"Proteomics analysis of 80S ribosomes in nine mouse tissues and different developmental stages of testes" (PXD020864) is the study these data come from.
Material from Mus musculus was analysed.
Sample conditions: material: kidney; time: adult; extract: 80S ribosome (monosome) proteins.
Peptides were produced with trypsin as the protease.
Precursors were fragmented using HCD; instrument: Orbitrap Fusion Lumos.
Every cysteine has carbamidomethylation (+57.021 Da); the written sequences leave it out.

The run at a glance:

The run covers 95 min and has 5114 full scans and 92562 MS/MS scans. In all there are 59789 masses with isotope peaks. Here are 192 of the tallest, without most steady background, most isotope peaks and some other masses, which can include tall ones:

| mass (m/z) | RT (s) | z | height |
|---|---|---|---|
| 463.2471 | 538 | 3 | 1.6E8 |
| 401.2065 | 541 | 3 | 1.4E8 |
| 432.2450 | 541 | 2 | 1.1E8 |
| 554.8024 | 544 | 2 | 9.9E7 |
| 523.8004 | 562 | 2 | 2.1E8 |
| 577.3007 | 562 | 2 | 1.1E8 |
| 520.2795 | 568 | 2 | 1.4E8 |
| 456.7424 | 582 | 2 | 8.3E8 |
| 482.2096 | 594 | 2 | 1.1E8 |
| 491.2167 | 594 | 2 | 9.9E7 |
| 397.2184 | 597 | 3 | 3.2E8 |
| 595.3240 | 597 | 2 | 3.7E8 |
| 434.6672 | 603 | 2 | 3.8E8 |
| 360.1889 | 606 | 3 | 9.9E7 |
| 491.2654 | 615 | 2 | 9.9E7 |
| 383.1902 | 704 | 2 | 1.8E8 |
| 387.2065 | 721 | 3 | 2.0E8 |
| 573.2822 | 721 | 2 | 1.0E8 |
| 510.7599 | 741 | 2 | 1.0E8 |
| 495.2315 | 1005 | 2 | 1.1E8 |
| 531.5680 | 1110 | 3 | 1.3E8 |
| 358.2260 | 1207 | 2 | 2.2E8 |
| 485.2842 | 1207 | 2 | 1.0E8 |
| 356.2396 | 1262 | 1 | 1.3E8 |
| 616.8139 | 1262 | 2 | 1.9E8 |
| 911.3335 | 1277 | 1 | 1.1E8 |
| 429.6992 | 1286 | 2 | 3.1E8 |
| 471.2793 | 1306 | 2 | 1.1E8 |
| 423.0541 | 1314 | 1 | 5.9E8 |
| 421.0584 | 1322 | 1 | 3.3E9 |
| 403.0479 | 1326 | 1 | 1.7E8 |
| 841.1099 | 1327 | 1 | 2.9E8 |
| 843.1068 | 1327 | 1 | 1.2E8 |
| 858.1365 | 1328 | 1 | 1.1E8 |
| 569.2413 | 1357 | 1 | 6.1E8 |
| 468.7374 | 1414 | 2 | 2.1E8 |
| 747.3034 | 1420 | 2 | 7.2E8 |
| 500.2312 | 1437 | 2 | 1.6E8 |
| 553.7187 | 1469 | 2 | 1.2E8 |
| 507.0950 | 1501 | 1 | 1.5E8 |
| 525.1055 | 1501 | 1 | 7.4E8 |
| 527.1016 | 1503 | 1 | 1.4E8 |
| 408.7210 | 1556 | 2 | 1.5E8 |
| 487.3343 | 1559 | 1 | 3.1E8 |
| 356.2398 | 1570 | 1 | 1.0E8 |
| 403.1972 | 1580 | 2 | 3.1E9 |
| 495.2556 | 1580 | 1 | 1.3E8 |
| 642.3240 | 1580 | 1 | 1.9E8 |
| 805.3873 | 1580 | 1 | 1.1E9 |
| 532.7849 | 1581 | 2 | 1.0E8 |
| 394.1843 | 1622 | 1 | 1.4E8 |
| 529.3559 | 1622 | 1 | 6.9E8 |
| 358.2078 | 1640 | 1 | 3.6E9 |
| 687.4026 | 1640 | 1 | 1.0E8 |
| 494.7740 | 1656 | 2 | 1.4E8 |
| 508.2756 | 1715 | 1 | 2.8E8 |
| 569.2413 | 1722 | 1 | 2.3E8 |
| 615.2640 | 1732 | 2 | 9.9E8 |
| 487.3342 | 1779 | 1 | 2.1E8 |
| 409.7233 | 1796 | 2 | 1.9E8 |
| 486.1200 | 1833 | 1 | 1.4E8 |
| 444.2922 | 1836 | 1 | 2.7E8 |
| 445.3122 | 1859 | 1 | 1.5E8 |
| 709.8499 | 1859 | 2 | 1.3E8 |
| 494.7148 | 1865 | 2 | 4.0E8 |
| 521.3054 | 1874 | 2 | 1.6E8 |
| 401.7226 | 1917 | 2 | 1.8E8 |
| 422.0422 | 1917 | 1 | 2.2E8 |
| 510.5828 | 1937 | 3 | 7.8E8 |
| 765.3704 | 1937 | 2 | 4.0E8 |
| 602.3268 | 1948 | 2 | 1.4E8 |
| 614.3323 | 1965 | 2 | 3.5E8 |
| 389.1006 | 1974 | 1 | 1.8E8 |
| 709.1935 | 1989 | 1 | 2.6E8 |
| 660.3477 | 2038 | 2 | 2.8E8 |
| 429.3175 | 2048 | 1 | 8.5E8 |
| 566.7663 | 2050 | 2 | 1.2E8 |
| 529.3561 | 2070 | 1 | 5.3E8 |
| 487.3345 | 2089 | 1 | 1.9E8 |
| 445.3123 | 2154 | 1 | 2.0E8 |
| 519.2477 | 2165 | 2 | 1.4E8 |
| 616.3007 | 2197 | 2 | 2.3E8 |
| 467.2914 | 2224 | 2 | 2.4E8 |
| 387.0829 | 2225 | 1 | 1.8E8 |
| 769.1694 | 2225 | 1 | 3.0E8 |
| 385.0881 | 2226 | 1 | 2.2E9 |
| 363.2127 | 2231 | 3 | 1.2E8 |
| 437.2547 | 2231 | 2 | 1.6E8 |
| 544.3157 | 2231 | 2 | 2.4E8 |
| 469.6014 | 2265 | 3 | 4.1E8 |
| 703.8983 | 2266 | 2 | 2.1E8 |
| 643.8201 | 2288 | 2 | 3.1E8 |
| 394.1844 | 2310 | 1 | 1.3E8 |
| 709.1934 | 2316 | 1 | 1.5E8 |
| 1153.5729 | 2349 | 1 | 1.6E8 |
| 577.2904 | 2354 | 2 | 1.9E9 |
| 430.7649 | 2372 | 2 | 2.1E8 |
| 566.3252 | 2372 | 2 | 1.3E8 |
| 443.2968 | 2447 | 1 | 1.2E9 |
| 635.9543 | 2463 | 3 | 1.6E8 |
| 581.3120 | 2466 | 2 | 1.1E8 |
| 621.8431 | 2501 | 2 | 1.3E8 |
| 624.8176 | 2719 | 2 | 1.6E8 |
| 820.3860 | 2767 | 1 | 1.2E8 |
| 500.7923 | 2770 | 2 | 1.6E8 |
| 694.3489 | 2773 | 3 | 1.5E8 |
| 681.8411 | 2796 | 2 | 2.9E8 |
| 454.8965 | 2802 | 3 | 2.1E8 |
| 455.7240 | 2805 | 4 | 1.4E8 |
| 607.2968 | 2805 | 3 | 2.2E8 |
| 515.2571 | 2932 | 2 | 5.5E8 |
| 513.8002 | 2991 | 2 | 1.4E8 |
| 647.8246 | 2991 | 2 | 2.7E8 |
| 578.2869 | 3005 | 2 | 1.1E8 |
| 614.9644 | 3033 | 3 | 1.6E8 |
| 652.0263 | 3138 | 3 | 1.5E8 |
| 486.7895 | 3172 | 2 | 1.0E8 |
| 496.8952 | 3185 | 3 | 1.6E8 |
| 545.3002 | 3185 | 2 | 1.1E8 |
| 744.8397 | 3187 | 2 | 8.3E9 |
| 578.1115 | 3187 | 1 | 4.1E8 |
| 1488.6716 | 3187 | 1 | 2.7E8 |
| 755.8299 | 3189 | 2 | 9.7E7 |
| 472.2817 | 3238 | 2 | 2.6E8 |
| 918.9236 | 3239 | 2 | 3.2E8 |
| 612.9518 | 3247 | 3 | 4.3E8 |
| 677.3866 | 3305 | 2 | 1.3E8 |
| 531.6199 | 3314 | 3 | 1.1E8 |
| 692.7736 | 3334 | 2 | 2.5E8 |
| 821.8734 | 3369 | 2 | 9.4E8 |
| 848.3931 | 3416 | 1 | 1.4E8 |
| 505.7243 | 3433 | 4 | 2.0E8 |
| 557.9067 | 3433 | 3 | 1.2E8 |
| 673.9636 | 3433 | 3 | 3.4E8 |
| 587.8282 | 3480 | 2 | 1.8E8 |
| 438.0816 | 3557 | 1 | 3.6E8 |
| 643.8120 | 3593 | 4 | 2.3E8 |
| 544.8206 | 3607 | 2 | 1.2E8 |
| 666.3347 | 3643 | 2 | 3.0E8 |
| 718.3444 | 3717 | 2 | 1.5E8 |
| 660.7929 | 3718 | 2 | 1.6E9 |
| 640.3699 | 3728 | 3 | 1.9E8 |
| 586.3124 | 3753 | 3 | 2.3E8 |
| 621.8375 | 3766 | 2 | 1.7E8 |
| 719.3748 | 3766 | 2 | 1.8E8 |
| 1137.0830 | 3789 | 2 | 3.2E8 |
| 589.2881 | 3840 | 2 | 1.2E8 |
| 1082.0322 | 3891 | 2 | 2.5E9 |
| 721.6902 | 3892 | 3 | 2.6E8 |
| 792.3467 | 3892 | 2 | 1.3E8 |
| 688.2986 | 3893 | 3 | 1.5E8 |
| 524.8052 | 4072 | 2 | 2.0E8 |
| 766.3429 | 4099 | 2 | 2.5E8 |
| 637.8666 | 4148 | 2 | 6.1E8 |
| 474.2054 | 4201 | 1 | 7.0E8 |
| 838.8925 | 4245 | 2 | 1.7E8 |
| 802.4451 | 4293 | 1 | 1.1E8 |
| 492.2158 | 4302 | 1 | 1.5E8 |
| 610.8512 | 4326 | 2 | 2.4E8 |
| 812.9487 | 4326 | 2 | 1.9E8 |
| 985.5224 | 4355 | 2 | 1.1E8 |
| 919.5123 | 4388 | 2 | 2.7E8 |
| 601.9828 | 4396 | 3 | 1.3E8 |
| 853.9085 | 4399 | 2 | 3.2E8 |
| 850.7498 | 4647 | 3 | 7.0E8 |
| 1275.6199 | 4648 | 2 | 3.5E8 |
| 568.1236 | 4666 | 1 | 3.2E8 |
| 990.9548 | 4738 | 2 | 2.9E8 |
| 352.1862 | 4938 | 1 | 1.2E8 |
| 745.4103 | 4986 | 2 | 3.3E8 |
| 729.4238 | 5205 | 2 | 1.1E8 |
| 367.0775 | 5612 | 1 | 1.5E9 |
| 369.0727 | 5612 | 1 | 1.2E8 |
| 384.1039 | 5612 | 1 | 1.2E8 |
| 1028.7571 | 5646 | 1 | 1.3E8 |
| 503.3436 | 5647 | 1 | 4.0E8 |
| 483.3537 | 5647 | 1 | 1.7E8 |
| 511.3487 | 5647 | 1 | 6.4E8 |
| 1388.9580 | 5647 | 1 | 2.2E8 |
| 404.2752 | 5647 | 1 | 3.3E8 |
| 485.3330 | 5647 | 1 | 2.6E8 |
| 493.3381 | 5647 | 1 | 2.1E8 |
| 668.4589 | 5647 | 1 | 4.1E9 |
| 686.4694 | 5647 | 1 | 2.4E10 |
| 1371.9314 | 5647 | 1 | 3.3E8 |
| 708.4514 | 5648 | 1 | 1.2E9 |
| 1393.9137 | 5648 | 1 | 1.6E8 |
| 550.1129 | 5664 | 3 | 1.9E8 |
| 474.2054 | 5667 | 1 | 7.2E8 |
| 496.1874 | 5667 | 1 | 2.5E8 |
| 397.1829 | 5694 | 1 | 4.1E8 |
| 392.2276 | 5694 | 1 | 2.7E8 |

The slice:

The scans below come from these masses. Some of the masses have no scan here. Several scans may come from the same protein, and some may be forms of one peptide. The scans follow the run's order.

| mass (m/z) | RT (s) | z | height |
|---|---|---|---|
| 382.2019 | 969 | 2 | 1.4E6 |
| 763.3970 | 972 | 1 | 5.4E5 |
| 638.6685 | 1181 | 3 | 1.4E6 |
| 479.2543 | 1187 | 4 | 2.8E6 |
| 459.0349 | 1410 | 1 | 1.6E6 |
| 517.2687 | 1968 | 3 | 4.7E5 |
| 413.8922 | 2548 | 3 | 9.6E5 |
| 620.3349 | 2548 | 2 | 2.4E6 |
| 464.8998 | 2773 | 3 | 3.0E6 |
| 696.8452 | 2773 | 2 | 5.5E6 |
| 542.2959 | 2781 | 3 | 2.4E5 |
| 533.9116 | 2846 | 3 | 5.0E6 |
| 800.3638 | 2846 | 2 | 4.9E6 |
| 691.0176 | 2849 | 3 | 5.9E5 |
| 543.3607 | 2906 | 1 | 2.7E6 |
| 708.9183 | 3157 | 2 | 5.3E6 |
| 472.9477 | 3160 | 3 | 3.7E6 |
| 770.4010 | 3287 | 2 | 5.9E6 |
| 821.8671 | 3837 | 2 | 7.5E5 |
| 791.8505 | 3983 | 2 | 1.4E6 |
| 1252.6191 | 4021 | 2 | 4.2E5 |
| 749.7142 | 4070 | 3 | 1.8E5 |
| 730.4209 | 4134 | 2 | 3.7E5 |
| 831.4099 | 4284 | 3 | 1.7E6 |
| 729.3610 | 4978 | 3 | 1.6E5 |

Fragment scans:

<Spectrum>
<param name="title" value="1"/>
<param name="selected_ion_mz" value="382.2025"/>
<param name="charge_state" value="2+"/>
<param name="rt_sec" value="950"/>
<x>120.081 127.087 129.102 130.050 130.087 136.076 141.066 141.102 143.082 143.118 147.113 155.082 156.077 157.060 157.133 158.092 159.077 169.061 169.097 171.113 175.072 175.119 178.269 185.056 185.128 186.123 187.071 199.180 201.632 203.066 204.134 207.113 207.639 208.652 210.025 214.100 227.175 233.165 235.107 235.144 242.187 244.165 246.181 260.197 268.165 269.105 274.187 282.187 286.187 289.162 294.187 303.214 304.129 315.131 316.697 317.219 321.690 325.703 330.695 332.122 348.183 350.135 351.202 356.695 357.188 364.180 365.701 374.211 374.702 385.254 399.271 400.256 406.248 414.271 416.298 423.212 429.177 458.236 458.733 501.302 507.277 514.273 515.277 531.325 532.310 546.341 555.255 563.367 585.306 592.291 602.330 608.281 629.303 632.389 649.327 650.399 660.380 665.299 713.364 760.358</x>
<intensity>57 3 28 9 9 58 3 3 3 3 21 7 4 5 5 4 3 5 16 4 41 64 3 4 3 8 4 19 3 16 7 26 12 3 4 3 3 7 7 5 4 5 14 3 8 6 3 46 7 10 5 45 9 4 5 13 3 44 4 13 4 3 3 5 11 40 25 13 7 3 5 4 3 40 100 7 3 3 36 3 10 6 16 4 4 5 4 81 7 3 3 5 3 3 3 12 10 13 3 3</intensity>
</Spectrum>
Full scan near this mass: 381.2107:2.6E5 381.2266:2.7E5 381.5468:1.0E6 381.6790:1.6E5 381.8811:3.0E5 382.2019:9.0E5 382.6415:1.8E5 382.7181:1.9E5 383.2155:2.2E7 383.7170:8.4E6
What it could be:
1. EGYPAVK, probability 90%
Peak identities:
m/z 129.102: y(1)-H2O
m/z 130.087: y(1)-NH3
m/z 136.076: immonium Y
m/z 147.113: y(1)
m/z 159.077: a(2)
m/z 169.061: b(2)-H2O
m/z 187.071: b(2)
m/z 207.639: y(4)++
m/z 246.181: y(2)
m/z 317.219: y(3)
m/z 332.122: b(3)-H2O
m/z 350.135: b(3)
m/z 414.271: y(4)
m/z 429.177: b(4)-H2O

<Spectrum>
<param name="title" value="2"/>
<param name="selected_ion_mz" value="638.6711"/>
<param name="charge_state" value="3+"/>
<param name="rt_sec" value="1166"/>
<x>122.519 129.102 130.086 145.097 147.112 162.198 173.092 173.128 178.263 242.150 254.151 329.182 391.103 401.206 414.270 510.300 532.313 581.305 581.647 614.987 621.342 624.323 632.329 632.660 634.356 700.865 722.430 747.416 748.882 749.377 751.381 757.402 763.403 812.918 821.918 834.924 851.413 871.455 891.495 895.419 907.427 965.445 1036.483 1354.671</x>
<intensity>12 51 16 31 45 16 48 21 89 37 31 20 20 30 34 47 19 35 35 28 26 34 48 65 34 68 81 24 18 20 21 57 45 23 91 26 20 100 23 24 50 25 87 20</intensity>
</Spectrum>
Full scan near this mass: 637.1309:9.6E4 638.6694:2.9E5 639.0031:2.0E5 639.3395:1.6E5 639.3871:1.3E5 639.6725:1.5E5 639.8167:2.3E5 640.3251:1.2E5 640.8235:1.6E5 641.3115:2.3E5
What it could be:
1. ATVELHEDKKEGYPAVK, probability 99%
Peak identities:
m/z 129.102: y(1)-H2O
m/z 130.086: y(1)-NH3
m/z 145.097: a(2)
m/z 147.112: y(1)
m/z 173.092: b(2)
m/z 254.151: b(3)-H2O
m/z 401.206: b(4)
m/z 414.270: y(4)
m/z 510.300: y(9)++
m/z 581.305: y(15)+++
m/z 614.987: y(16)+++
m/z 632.329: y(11)++
m/z 632.660: precursor-H2O+++
m/z 634.356: y(6)
m/z 700.865: y(12)++
m/z 748.882: y(13)-NH3++
m/z 749.377: y(13)-NH3++ 13C
m/z 757.402: y(13)++
m/z 763.403: y(7)
m/z 812.918: y(14)-H2O++
m/z 821.918: y(14)++
m/z 834.924: b(15)++
m/z 871.455: y(15)++
m/z 891.495: y(8)
m/z 895.419: b(8)

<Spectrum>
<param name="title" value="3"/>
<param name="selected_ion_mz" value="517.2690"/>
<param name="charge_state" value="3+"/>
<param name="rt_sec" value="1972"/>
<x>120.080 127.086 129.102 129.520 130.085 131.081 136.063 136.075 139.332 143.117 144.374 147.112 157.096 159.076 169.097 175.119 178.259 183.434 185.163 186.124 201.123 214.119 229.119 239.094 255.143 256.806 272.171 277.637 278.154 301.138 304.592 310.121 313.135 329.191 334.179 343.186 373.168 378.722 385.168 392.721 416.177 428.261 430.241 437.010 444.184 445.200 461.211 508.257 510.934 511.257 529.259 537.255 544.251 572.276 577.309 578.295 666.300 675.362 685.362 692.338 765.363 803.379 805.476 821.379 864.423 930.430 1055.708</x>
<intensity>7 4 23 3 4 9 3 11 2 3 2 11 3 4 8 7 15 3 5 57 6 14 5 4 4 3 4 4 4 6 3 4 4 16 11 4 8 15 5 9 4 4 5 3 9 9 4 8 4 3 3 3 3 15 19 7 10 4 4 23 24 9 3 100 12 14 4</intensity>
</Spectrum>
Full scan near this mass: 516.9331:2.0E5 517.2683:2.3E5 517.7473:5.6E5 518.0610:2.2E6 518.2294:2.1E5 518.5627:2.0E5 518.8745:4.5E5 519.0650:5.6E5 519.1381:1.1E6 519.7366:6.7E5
What it could be:
1. RDGDKLVVECVMK as its M+1 isotope, probability 99%
Peak identities:
m/z 129.102: y(1)-H2O
m/z 130.085: y(1)-NH3
m/z 147.112: y(1)
m/z 277.637: b(5)-H2O++
m/z 278.154: y(2)
m/z 334.179: b(6)-H2O++
m/z 343.186: b(6)++
m/z 392.721: b(7)++
m/z 416.177: internal DGDK
m/z 444.184: b(4)
m/z 510.934: precursor-H2O+++
m/z 511.257: precursor-NH3+++
m/z 537.255: y(4)
m/z 572.276: b(5)
m/z 666.300: y(5)
m/z 685.362: b(6)
m/z 765.363: y(6)
m/z 864.423: y(7)

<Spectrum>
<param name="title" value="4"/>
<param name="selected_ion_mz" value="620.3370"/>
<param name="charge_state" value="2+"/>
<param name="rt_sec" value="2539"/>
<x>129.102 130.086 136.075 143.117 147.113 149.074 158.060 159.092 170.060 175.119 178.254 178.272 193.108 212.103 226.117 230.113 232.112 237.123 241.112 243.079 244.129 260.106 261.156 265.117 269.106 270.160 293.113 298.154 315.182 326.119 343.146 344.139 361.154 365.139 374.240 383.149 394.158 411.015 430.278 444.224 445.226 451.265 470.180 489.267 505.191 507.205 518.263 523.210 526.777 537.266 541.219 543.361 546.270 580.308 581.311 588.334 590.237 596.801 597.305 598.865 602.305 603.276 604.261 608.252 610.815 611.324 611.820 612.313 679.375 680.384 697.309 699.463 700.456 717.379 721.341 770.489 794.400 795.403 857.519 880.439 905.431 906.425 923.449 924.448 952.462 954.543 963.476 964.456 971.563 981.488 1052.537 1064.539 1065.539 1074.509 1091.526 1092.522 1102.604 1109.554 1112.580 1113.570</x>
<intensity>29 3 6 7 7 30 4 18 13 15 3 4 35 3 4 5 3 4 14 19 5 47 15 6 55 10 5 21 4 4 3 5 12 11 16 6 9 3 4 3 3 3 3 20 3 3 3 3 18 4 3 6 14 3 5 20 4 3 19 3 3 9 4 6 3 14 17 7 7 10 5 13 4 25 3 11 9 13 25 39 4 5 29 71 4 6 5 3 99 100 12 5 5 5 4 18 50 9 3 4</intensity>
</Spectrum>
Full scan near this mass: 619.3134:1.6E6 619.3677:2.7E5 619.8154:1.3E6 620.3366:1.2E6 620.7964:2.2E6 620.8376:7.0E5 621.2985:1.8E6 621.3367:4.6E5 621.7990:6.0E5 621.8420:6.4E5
What it could be:
1. HMNSAGVLAALR, probability 99%
Peak identities:
m/z 175.119: y(1)
m/z 241.112: a(2)
m/z 269.106: b(2)
m/z 365.139: b(3)-H2O
m/z 383.149: b(3)
m/z 430.278: y(4)
m/z 470.180: b(4)
m/z 523.210: b(5)-H2O
m/z 541.219: b(5)
m/z 543.361: y(5)
m/z 611.324: precursor-H2O++
m/z 611.820: precursor-NH3++
m/z 697.309: b(7)
m/z 770.489: y(8)
m/z 857.519: y(9)
m/z 952.462: b(10)
m/z 954.543: y(10)-NH3
m/z 971.563: y(10)
m/z 1102.604: y(11)
Probably co-isolated: MQTYEVDLNK/2 at m/z 620.80, with y(1) 147.113, b(2) 260.106, y(2) 261.156, b(3) 361.154, y(3) 374.240, y(4) 489.267, y(5) 588.334, y(6) 717.379, y(7) 880.439, y(8) 981.488, y(9) 1109.554

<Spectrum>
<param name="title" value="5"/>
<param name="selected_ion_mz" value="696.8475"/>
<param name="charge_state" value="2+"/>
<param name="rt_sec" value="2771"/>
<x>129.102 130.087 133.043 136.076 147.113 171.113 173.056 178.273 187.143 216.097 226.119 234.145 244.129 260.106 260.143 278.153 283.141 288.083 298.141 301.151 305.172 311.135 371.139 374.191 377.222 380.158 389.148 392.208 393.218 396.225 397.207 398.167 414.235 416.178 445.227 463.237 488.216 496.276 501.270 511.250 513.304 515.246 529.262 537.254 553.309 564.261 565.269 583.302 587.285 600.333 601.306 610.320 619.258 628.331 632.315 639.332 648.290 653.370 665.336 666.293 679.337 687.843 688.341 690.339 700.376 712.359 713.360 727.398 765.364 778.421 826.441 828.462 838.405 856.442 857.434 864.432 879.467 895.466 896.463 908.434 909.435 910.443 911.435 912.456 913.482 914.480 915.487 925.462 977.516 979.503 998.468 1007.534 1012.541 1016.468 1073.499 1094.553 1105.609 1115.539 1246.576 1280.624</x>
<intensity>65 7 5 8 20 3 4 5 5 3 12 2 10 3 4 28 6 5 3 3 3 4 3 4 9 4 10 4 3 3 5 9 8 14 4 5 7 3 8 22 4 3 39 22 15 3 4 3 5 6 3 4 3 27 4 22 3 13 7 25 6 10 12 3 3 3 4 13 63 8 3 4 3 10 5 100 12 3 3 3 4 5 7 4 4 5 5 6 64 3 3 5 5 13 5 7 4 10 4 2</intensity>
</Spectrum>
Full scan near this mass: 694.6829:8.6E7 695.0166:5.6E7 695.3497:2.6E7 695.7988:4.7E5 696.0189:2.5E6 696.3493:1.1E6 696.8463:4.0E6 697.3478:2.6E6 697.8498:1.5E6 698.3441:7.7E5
What it could be:
1. DGDKLVVECVMK, probability 99%
Peak identities:
m/z 129.102: y(1)-H2O
m/z 130.087: y(1)-NH3
m/z 133.043: immonium C(cam)
m/z 147.113: y(1)
m/z 173.056: b(2)
m/z 244.129: internal DK
m/z 260.106: internal CV
m/z 260.143: y(2)-H2O
m/z 278.153: y(2)
m/z 288.083: b(3)
m/z 301.151: internal GDK
m/z 371.139: internal VEC-H2O
m/z 377.222: y(3)
m/z 389.148: internal VEC
m/z 398.167: b(4)-H2O
m/z 414.235: internal GDKL
m/z 416.178: b(4)
m/z 488.216: internal VVEC
m/z 501.270: a(5)
m/z 511.250: b(5)-H2O
m/z 529.262: b(5)
m/z 537.254: y(4)
m/z 553.309: y(9)++
m/z 600.333: a(6)
m/z 610.320: b(6)-H2O
m/z 628.331: b(6)
m/z 639.332: y(11)++
m/z 648.290: y(5)-H2O
m/z 666.293: y(5)
m/z 687.843: precursor-H2O++
m/z 688.341: precursor-H2O++ 13C
m/z 727.398: b(7)
m/z 765.364: y(6)
m/z 856.442: b(8)
m/z 864.432: y(7)
m/z 977.516: y(8)
m/z 998.468: b(9)-H2O
m/z 1016.468: b(9)
m/z 1105.609: y(9)
m/z 1115.539: b(10)
m/z 1246.576: b(11)

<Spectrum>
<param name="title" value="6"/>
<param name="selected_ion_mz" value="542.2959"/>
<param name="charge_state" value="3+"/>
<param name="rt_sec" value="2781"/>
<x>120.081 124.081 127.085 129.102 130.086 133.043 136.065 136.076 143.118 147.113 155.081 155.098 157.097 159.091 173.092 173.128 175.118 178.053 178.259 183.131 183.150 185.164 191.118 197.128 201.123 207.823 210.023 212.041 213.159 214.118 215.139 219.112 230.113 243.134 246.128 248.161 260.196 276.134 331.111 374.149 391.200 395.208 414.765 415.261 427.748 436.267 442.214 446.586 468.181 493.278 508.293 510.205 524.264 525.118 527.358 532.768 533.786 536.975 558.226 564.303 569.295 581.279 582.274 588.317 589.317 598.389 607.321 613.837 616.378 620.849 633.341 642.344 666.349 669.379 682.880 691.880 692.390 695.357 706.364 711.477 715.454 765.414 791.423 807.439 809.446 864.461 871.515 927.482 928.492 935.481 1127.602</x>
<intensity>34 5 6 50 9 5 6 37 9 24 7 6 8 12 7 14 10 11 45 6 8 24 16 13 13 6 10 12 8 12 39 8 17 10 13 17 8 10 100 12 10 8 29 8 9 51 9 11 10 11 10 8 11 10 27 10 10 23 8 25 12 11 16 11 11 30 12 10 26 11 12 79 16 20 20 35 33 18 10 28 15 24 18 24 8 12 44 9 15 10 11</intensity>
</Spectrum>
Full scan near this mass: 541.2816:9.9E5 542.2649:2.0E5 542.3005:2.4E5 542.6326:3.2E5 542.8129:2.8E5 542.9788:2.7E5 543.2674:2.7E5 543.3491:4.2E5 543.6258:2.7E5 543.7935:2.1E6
What it could be:
1. EIVGVSTVWRDHVK, probability 90%
Peak identities:
m/z 129.102: y(1)-H2O
m/z 130.086: y(1)-NH3
m/z 147.113: y(1)
m/z 159.091: immonium W
m/z 215.139: a(2)
m/z 243.134: b(2)
m/z 613.837: y(10)++
m/z 633.341: y(11)-H2O++
m/z 642.344: y(11)++
m/z 682.880: y(12)-H2O++
m/z 691.880: y(12)++
m/z 1127.602: b(10)

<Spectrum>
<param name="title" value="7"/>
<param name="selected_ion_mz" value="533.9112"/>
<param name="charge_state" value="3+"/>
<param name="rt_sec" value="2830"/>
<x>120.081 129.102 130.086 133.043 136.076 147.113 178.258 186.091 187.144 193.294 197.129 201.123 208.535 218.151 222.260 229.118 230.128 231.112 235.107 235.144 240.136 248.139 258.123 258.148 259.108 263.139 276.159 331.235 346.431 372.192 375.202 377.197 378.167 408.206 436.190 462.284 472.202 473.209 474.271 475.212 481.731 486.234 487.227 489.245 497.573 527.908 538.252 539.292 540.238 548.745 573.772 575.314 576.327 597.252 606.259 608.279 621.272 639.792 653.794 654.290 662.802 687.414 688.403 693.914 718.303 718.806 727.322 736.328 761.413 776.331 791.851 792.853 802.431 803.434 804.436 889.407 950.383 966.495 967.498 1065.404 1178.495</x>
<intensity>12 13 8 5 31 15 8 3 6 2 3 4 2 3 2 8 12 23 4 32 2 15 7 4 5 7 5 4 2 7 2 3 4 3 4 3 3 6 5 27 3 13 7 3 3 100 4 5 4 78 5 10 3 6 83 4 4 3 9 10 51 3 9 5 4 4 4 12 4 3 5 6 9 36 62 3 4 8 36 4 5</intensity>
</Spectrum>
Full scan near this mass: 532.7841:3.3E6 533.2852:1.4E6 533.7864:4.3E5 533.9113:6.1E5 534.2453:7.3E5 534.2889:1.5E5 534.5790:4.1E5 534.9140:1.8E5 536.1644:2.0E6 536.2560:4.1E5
What it could be:
1. QFLDFGRDNACEK, probability 99%
Peak identities:
m/z 120.081: immonium F
m/z 129.102: y(1)-H2O
m/z 130.086: y(1)-NH3
m/z 133.043: immonium C(cam)
m/z 147.113: y(1)
m/z 201.123: internal LD-CO
m/z 229.118: internal LD
m/z 248.139: a(2)
m/z 258.123: b(2)-H2O
m/z 258.148: y(2)-H2O
m/z 259.108: b(2)-NH3
m/z 276.159: y(2)
m/z 372.192: b(3)-NH3
m/z 436.190: y(3)
m/z 475.212: y(8)++
m/z 481.731: b(8)-NH3++
m/z 486.234: b(4)-H2O
m/z 487.227: b(4)-NH3
m/z 527.908: precursor-H2O+++
m/z 538.252: b(9)-H2O++
m/z 540.238: y(9)-NH3++
m/z 548.745: y(9)++
m/z 573.772: b(10)-H2O++
m/z 597.252: y(10)-H2O++
m/z 606.259: y(10)++
m/z 621.272: y(5)
m/z 653.794: b(11)-H2O++
m/z 654.290: b(11)-NH3++
m/z 662.802: b(11)++
m/z 718.303: b(12)-H2O++
m/z 718.806: b(12)-NH3++
m/z 727.322: b(12)++
m/z 736.328: y(12)++

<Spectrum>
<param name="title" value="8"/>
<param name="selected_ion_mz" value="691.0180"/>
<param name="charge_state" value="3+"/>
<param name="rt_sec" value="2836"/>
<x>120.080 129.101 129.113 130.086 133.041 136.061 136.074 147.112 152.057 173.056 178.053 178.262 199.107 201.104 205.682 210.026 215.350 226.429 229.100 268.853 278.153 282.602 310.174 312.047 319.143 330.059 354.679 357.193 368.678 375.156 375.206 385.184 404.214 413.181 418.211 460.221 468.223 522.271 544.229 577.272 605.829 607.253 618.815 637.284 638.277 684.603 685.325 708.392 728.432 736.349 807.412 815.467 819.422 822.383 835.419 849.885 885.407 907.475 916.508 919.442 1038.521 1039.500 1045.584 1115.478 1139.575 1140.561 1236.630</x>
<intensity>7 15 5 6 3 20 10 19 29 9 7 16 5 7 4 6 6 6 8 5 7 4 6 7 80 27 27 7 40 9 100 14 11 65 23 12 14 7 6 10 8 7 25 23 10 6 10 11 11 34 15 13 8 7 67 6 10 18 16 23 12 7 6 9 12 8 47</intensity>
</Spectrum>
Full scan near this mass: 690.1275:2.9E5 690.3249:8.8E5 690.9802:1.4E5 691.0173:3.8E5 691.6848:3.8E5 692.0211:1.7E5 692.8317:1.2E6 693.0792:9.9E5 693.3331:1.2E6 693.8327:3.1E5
What it could be:
1. NRHNDVVPTMAQGVLEYK, probability 50%
2. NRHNDVVPTMAQGVIEYK, probability 50%
The I/L forms fit the peaks equally well.
Peak identities (best match):
m/z 129.101: y(1)-H2O
m/z 129.113: immonium R
m/z 130.086: y(1)-NH3
m/z 136.074: immonium Y
m/z 147.112: y(1)
m/z 199.107: internal PT
m/z 310.174: y(2)
m/z 319.143: b(5)++
m/z 368.678: b(6)++
m/z 418.211: b(7)++
m/z 618.815: y(11)++
m/z 637.284: b(5)
m/z 708.392: y(6)
m/z 736.349: b(6)
m/z 819.422: y(7)-NH3
m/z 835.419: b(7)
m/z 907.475: y(8)
m/z 1038.521: y(9)
m/z 1139.575: y(10)
m/z 1236.630: y(11)

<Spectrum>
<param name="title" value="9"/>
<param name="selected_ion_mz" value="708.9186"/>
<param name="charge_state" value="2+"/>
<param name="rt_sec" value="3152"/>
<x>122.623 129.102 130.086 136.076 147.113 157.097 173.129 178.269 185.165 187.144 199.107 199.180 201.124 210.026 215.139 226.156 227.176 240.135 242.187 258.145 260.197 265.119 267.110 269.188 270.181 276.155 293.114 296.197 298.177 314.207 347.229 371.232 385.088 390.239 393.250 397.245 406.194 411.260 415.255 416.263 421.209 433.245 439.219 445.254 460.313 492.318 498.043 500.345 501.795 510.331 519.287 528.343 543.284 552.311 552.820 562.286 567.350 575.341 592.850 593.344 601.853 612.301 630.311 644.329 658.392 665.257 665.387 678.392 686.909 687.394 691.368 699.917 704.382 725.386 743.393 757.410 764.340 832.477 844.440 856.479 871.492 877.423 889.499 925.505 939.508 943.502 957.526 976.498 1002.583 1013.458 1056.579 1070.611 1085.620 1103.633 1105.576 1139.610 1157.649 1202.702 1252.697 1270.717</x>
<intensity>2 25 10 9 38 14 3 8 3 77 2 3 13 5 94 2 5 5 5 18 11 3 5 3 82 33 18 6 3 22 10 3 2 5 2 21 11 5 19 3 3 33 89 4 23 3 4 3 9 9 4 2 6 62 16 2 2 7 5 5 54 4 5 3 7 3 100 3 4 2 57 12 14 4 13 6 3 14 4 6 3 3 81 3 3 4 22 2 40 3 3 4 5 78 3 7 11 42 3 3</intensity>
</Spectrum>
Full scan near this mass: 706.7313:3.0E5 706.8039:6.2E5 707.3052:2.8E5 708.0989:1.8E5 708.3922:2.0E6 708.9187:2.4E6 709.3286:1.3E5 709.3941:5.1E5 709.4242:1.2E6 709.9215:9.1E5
What it could be:
1. TLVTLGKEDLSIK, probability 99%
Peak identities:
m/z 129.102: y(1)-H2O
m/z 130.086: y(1)-NH3
m/z 147.113: y(1)
m/z 173.129: internal VT-CO
m/z 187.144: a(2)
m/z 201.124: internal VT
m/z 215.139: b(2)
m/z 240.135: internal KE-H2O
m/z 242.187: y(2)-H2O
m/z 258.145: internal KE
m/z 260.197: y(2)
m/z 296.197: b(3)-H2O
m/z 314.207: b(3)
m/z 347.229: y(3)
m/z 397.245: b(4)-H2O
m/z 415.255: b(4)
m/z 445.254: y(8)++
m/z 460.313: y(4)
m/z 500.345: a(5)
m/z 501.795: y(9)++
m/z 510.331: b(5)-H2O
m/z 528.343: b(5)
m/z 567.350: b(6)-H2O
m/z 575.341: y(5)
m/z 592.850: y(11)-H2O++
m/z 593.344: y(11)-NH3++
m/z 601.853: y(11)++
m/z 658.392: y(12)++
m/z 699.917: precursor-H2O++
m/z 704.382: y(6)
m/z 832.477: y(7)
m/z 871.492: y(8)-H2O
m/z 889.499: y(8)
m/z 939.508: b(9)-H2O
m/z 957.526: b(9)
m/z 1002.583: y(9)
m/z 1070.611: b(10)
m/z 1085.620: y(10)-H2O
m/z 1103.633: y(10)
m/z 1157.649: b(11)
m/z 1202.702: y(11)
m/z 1270.717: b(12)

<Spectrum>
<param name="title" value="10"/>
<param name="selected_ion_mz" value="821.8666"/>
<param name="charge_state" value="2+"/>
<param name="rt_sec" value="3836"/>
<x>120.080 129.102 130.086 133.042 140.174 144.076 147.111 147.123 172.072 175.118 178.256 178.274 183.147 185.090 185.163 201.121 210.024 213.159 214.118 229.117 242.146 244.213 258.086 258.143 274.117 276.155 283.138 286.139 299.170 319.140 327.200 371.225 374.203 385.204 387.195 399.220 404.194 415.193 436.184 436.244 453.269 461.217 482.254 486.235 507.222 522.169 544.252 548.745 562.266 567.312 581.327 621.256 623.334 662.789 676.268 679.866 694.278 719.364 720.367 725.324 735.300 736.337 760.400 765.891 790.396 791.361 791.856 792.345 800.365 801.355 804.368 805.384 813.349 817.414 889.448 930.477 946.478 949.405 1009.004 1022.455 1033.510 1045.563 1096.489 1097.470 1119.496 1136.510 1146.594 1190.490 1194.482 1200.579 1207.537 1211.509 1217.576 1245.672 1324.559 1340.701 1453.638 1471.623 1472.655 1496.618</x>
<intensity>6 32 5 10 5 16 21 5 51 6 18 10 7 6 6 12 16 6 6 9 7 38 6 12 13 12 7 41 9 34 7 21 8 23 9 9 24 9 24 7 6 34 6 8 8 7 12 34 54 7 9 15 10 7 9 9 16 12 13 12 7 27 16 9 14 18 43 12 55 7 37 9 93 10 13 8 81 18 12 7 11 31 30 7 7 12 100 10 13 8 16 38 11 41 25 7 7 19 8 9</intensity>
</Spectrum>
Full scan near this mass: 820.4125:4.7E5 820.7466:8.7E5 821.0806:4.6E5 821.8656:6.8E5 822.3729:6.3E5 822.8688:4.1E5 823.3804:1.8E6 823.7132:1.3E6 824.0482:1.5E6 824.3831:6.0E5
Relative to scan 7, this peptide measures about 43.01 Da heavier. Shared peaks include that scan's y(1), y(2), y(3), y(9)++ and y(12)++.
What it could be:
1. [Carbamyl]-QFLDFGRDNACEK, probability 90%
Peak identities:
m/z 120.080: immonium F
m/z 129.102: y(1)-H2O
m/z 130.086: y(1)-NH3
m/z 133.042: immonium C(cam)
m/z 144.076: a(1)
m/z 147.111: y(1)
m/z 172.072: b(1)
m/z 258.143: y(2)-H2O
m/z 276.155: y(2)
m/z 319.140: b(2)
m/z 415.193: b(3)-NH3
m/z 436.184: y(3)
m/z 507.222: y(4)
m/z 548.745: y(9)++
m/z 621.256: y(5)
m/z 662.789: y(11)++
m/z 736.337: y(12)++
m/z 813.349: precursor-NH3++
m/z 949.405: y(8)
m/z 1022.455: b(8)
m/z 1096.489: y(9)
m/z 1119.496: b(9)-NH3
m/z 1136.510: b(9)
m/z 1194.482: y(10)-NH3
m/z 1207.537: b(10)
m/z 1211.509: y(10)
m/z 1453.638: y(12)-H2O
m/z 1496.618: b(12)

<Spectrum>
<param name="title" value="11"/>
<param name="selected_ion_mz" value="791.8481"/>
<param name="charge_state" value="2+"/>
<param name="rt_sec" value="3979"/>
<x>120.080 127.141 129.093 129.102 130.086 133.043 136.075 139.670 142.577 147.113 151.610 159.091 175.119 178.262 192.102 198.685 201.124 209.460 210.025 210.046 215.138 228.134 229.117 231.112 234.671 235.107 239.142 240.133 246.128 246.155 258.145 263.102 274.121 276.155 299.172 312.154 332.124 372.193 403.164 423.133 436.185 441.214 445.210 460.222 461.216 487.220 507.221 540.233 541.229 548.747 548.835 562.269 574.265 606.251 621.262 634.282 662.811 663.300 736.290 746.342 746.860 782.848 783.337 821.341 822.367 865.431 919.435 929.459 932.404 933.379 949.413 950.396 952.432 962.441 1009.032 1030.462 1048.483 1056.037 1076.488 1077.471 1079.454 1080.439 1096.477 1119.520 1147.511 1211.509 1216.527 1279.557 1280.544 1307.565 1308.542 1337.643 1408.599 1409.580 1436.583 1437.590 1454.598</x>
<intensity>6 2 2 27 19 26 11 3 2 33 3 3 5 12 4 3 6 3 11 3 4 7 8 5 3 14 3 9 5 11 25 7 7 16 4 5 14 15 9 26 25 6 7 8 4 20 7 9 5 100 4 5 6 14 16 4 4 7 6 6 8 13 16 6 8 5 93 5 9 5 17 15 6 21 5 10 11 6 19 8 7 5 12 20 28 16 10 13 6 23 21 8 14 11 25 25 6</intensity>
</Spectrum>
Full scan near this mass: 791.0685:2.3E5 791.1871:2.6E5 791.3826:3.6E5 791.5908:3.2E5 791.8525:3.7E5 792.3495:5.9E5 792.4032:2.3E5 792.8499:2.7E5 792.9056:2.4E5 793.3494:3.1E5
Against scan 7, this peptide measures about 17.03 Da lighter. The peaks in common include that scan's y(1), y(2), y(3), y(5), y(9)++ and y(10)++.
What it could be:
1. [Gln->pyro-Glu]-QFLDFGRDNACEK, probability 99%
Peak identities:
m/z 120.080: immonium F
m/z 129.102: y(1)-H2O
m/z 130.086: y(1)-NH3
m/z 133.043: immonium C(cam)
m/z 147.113: y(1)
m/z 201.124: internal LD-CO
m/z 229.117: internal LD
m/z 231.112: a(2)
m/z 235.107: internal DF-CO
m/z 258.145: y(2)-H2O
m/z 263.102: internal DF
m/z 276.155: y(2)
m/z 372.193: b(3)
m/z 436.185: y(3)
m/z 487.220: b(4)
m/z 507.221: y(4)
m/z 540.233: y(9)-NH3++
m/z 548.747: y(9)++
m/z 574.265: b(10)++
m/z 606.251: y(10)++
m/z 621.262: y(5)
m/z 634.282: b(5)
m/z 662.811: y(11)++
m/z 736.290: y(6)
m/z 782.848: precursor-H2O++
m/z 783.337: precursor-NH3++
m/z 932.404: y(8)-NH3
m/z 949.413: y(8)
m/z 962.441: b(8)
m/z 1048.483: a(9)
m/z 1076.488: b(9)
m/z 1079.454: y(9)-NH3
m/z 1096.477: y(9)
m/z 1119.520: a(10)
m/z 1147.511: b(10)
m/z 1211.509: y(10)
m/z 1279.557: a(11)
m/z 1307.565: b(11)
m/z 1408.599: a(12)
m/z 1436.583: b(12)
m/z 1437.590: b(12) 13C

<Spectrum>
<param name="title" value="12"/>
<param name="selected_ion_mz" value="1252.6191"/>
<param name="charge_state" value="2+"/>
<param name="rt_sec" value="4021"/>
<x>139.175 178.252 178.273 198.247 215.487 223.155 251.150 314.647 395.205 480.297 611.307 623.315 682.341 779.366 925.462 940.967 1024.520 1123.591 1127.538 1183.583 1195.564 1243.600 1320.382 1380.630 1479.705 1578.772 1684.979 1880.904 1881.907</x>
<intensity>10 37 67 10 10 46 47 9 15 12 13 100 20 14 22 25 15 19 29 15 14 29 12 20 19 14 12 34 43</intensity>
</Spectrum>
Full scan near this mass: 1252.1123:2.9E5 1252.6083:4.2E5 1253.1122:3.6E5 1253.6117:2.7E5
What it could be:
1. HIGSIDPTCNVADVVKDAYETAK as its M+1 isotope, probability 90%
Peak identities:
m/z 223.155: a(2)
m/z 251.150: b(2)
m/z 395.205: b(4)
m/z 611.307: y(5)
m/z 623.315: b(6)
m/z 682.341: y(6)
m/z 779.366: y(7)-H2O
m/z 925.462: y(8)
m/z 940.967: y(17)++
m/z 1024.520: y(9)
m/z 1123.591: y(10)
m/z 1183.583: y(22)++
m/z 1243.600: precursor-NH3++
m/z 1380.630: b(13)
m/z 1479.705: b(14)
m/z 1578.772: b(15)
m/z 1880.904: y(17)
m/z 1881.907: y(17) 13C

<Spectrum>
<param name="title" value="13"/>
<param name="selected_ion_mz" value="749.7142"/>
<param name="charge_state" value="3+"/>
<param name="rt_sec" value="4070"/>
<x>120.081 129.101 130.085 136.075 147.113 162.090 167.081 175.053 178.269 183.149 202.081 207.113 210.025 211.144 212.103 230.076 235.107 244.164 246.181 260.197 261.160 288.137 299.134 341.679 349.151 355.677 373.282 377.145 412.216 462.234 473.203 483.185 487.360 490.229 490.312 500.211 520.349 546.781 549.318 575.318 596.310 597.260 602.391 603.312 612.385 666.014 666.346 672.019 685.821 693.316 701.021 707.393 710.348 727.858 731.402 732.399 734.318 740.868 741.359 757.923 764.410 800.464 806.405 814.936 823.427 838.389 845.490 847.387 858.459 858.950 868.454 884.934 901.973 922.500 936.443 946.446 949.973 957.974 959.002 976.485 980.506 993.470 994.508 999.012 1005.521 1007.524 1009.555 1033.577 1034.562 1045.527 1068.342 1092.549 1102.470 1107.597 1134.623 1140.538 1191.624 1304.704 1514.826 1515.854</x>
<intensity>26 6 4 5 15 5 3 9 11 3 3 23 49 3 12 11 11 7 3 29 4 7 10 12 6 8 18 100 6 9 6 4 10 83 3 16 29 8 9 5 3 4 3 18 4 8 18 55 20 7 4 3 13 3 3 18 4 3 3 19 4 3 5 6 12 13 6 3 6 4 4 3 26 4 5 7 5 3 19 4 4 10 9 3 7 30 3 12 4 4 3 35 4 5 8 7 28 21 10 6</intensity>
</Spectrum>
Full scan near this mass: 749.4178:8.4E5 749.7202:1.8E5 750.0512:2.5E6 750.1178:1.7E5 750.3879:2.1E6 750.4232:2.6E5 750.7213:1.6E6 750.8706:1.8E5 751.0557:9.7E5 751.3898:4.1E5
What it could be:
1. [Carbamyl]-MLINQHTLLFGGDTNPAHPK, probability 40%
2. something else, probability 60%
Peak identities:
m/z 120.081: immonium F
m/z 129.101: y(1)-H2O
m/z 130.085: y(1)-NH3
m/z 147.113: y(1)
m/z 175.053: b(1)
m/z 244.164: y(2)
m/z 288.137: b(2)
m/z 549.318: y(5)
m/z 764.410: y(7)
m/z 936.443: y(9)
m/z 976.485: b(8)-H2O
m/z 980.506: y(18)++
m/z 993.470: y(10)
m/z 994.508: b(8)
m/z 1107.597: b(9)
m/z 1140.538: y(11)

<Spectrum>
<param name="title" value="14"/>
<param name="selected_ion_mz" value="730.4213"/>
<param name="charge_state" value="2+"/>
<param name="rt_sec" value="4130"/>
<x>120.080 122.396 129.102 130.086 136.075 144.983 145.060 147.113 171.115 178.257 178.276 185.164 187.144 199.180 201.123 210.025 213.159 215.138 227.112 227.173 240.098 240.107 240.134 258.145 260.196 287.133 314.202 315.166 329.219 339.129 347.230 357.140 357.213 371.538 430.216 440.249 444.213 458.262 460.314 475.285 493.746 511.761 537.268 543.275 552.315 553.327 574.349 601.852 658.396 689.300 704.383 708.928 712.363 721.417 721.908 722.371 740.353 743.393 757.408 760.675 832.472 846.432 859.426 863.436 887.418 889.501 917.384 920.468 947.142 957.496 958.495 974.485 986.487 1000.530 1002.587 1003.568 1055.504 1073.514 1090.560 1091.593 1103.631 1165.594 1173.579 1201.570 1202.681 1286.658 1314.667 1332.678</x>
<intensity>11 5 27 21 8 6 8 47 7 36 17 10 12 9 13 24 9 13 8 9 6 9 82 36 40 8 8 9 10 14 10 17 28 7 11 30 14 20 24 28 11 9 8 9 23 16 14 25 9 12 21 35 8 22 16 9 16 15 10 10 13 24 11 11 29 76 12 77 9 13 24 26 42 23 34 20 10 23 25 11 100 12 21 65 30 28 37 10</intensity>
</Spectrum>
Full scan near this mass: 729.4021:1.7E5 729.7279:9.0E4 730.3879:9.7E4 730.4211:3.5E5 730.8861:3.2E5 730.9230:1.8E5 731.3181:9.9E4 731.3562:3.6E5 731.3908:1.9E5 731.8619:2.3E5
Against scan 9, this peptide measures about 43.01 Da heavier. The peaks in common include that scan's y(4), y(6), y(7), y(8), y(9), y(10), y(11)++ and y(12)++. Shifted by that mass: scan 9's b(2) to 258.145, b(3) to 357.213, b(4) to 458.262, b(9) to 1000.530.
What it could be:
1. [Carbamyl]-TLVTLGKEDLSIK, probability 90%
Peak identities:
m/z 129.102: y(1)-H2O
m/z 130.086: y(1)-NH3
m/z 145.060: b(1)
m/z 147.113: y(1)
m/z 185.164: internal LV-CO
m/z 187.144: internal TL-CO
m/z 201.123: internal VT
m/z 213.159: internal LV
m/z 215.138: internal TL
m/z 240.134: b(2)-H2O
m/z 258.145: b(2)
m/z 260.196: y(2)
m/z 315.166: internal GKE
m/z 329.219: a(3)
m/z 347.230: y(3)
m/z 357.213: b(3)
m/z 440.249: b(4)-H2O
m/z 458.262: b(4)
m/z 460.314: y(4)
m/z 552.315: y(10)++
m/z 553.327: b(5)-H2O
m/z 601.852: y(11)++
m/z 658.396: y(12)++
m/z 704.383: y(6)
m/z 721.417: precursor-H2O++
m/z 721.908: precursor-NH3++
m/z 832.472: y(7)
m/z 889.501: y(8)
m/z 1000.530: b(9)
m/z 1002.587: y(9)
m/z 1103.631: y(10)

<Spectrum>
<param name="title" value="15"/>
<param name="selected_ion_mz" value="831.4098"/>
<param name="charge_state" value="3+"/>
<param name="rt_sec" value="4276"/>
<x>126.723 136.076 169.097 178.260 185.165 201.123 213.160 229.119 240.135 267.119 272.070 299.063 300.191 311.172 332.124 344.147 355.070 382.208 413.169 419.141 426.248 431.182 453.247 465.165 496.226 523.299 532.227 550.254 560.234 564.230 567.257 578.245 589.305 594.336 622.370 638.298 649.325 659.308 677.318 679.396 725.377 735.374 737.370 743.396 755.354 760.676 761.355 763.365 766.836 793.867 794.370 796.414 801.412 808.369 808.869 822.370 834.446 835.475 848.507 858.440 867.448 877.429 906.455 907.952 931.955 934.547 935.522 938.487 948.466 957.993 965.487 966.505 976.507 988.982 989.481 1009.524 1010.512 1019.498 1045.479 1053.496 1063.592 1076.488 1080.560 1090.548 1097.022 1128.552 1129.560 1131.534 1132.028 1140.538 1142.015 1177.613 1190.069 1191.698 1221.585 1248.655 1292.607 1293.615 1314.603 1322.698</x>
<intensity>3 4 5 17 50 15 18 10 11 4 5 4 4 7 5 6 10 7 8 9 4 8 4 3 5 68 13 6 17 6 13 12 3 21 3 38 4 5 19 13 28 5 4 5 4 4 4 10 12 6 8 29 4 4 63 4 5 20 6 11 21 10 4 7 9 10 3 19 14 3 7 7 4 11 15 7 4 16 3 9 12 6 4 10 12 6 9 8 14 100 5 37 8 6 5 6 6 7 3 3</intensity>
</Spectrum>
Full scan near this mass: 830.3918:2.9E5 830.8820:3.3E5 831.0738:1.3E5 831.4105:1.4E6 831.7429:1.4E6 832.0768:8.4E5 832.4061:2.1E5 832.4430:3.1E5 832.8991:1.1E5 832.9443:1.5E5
What it could be:
1. LVSSENFDDYMKEVGVGFATRK, probability 99%
Peak identities:
m/z 136.076: immonium Y
m/z 185.165: a(2)
m/z 213.160: b(2)
m/z 300.191: b(3)
m/z 523.299: y(10)-H2O++
m/z 622.370: y(5)
m/z 679.396: y(6)
m/z 743.396: y(13)++
m/z 835.475: y(8)
m/z 858.440: y(15)++
m/z 931.955: y(16)++
m/z 934.547: y(9)
m/z 988.982: y(17)++
m/z 989.481: y(17)++ 13C
m/z 1053.496: y(18)++
m/z 1063.592: y(10)
m/z 1097.022: y(19)++
m/z 1131.534: y(20)-H2O++
m/z 1132.028: y(20)-NH3++
m/z 1140.538: y(20)++
m/z 1190.069: y(21)++
m/z 1191.698: y(11)
m/z 1322.698: y(12)

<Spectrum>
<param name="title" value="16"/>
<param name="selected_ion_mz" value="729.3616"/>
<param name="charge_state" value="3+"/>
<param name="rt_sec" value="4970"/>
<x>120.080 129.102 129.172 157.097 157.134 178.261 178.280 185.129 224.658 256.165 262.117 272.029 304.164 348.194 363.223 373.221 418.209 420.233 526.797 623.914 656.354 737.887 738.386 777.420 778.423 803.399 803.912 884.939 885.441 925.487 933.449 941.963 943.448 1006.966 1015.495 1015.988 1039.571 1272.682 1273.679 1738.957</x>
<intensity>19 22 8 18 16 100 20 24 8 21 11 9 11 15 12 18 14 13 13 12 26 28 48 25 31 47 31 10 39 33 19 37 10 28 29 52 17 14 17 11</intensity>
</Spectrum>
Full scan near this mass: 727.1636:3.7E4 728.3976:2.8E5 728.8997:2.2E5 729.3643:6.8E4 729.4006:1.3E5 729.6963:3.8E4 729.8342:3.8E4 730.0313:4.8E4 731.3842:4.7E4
What it could be:
1. [Carbamyl]-LFNYMYSTAPRPSLEPTR, probability 35%
2. something else, probability 65%
Peak identities:
m/z 120.080: immonium F
m/z 129.102: a(1)
m/z 157.097: b(1)
m/z 304.164: b(2)
m/z 373.221: y(3)
m/z 418.209: b(3)
m/z 526.797: y(9)++
m/z 656.354: y(12)++
m/z 737.887: y(13)++
m/z 738.386: y(13)++ 13C
m/z 803.399: y(14)++
m/z 884.939: y(15)++
m/z 933.449: y(16)-NH3++
m/z 941.963: y(16)++
m/z 1015.495: y(17)++
m/z 1015.988: y(17)++ 13C

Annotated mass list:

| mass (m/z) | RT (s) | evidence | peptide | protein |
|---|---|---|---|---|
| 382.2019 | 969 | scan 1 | EGYPAVK | Pdk3 |
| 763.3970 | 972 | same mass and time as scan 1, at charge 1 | EGYPAVK | Pdk3 |
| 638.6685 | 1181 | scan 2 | ATVELHEDKKEGYPAVK | Pdk3 |
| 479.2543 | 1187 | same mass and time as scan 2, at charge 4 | ATVELHEDKKEGYPAVK | Pdk3 |
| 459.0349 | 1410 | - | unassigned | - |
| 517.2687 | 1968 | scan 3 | RDGDKLVVECVMK as its M+1 isotope | Fabp4 |
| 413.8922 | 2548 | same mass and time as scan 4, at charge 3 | HMNSAGVLAALR | Bpnt1 |
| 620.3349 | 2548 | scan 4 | HMNSAGVLAALR | Bpnt1 |
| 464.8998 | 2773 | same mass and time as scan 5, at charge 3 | DGDKLVVECVMK | Fabp4 |
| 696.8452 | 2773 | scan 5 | DGDKLVVECVMK | Fabp4 |
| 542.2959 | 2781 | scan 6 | EIVGVSTVWRDHVK | Acot9 |
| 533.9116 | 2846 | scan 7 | QFLDFGRDNACEK | Pdk3 |
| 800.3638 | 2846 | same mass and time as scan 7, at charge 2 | QFLDFGRDNACEK | Pdk3 |
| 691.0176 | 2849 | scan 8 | NRHNDVVPTMAQGVLEYK (I or L uncertain) | Pdk3 (or a close relative) |
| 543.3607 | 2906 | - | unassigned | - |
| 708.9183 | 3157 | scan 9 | TLVTLGKEDLSIK | Pdk3 |
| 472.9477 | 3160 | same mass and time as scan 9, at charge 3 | TLVTLGKEDLSIK | Pdk3 |
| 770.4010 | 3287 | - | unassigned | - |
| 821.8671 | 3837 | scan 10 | [Carbamyl]-QFLDFGRDNACEK | Pdk3 |
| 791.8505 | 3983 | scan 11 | [Gln->pyro-Glu]-QFLDFGRDNACEK | Pdk3 |
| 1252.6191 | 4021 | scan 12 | HIGSIDPTCNVADVVKDAYETAK as its M+1 isotope | Pdk3 |
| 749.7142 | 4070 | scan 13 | [Carbamyl]-MLINQHTLLFGGDTNPAHPK (only a guess) | Pdk3, if the peptide is right |
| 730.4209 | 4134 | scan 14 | [Carbamyl]-TLVTLGKEDLSIK | Pdk3 |
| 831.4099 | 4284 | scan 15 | LVSSENFDDYMKEVGVGFATRK | Fabp4 |
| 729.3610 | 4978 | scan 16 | [Carbamyl]-LFNYMYSTAPRPSLEPTR (only a guess) | Pdk3, if the peptide is right |

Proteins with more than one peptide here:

- Scans 1, 2, 7, 8, 9, 10, 11, 12 and 14: 6 peptides of [Pyruvate dehydrogenase (acetyl-transferring)] kinase isozyme 3, mitochondrial (Pdk3, Q922H2). These scans cover residues 31-43, 117-134, 183-205 and 255-284 of its 415 residues. 1 of the peptides could also come from a close relative. Scans 13 and 16 may belong here too.
- Scans 3, 5 and 15: 3 peptides of Fatty acid-binding protein, adipocyte (Fabp4, P04117). These scans cover residues 11-32 and 109-121 of its 132 residues.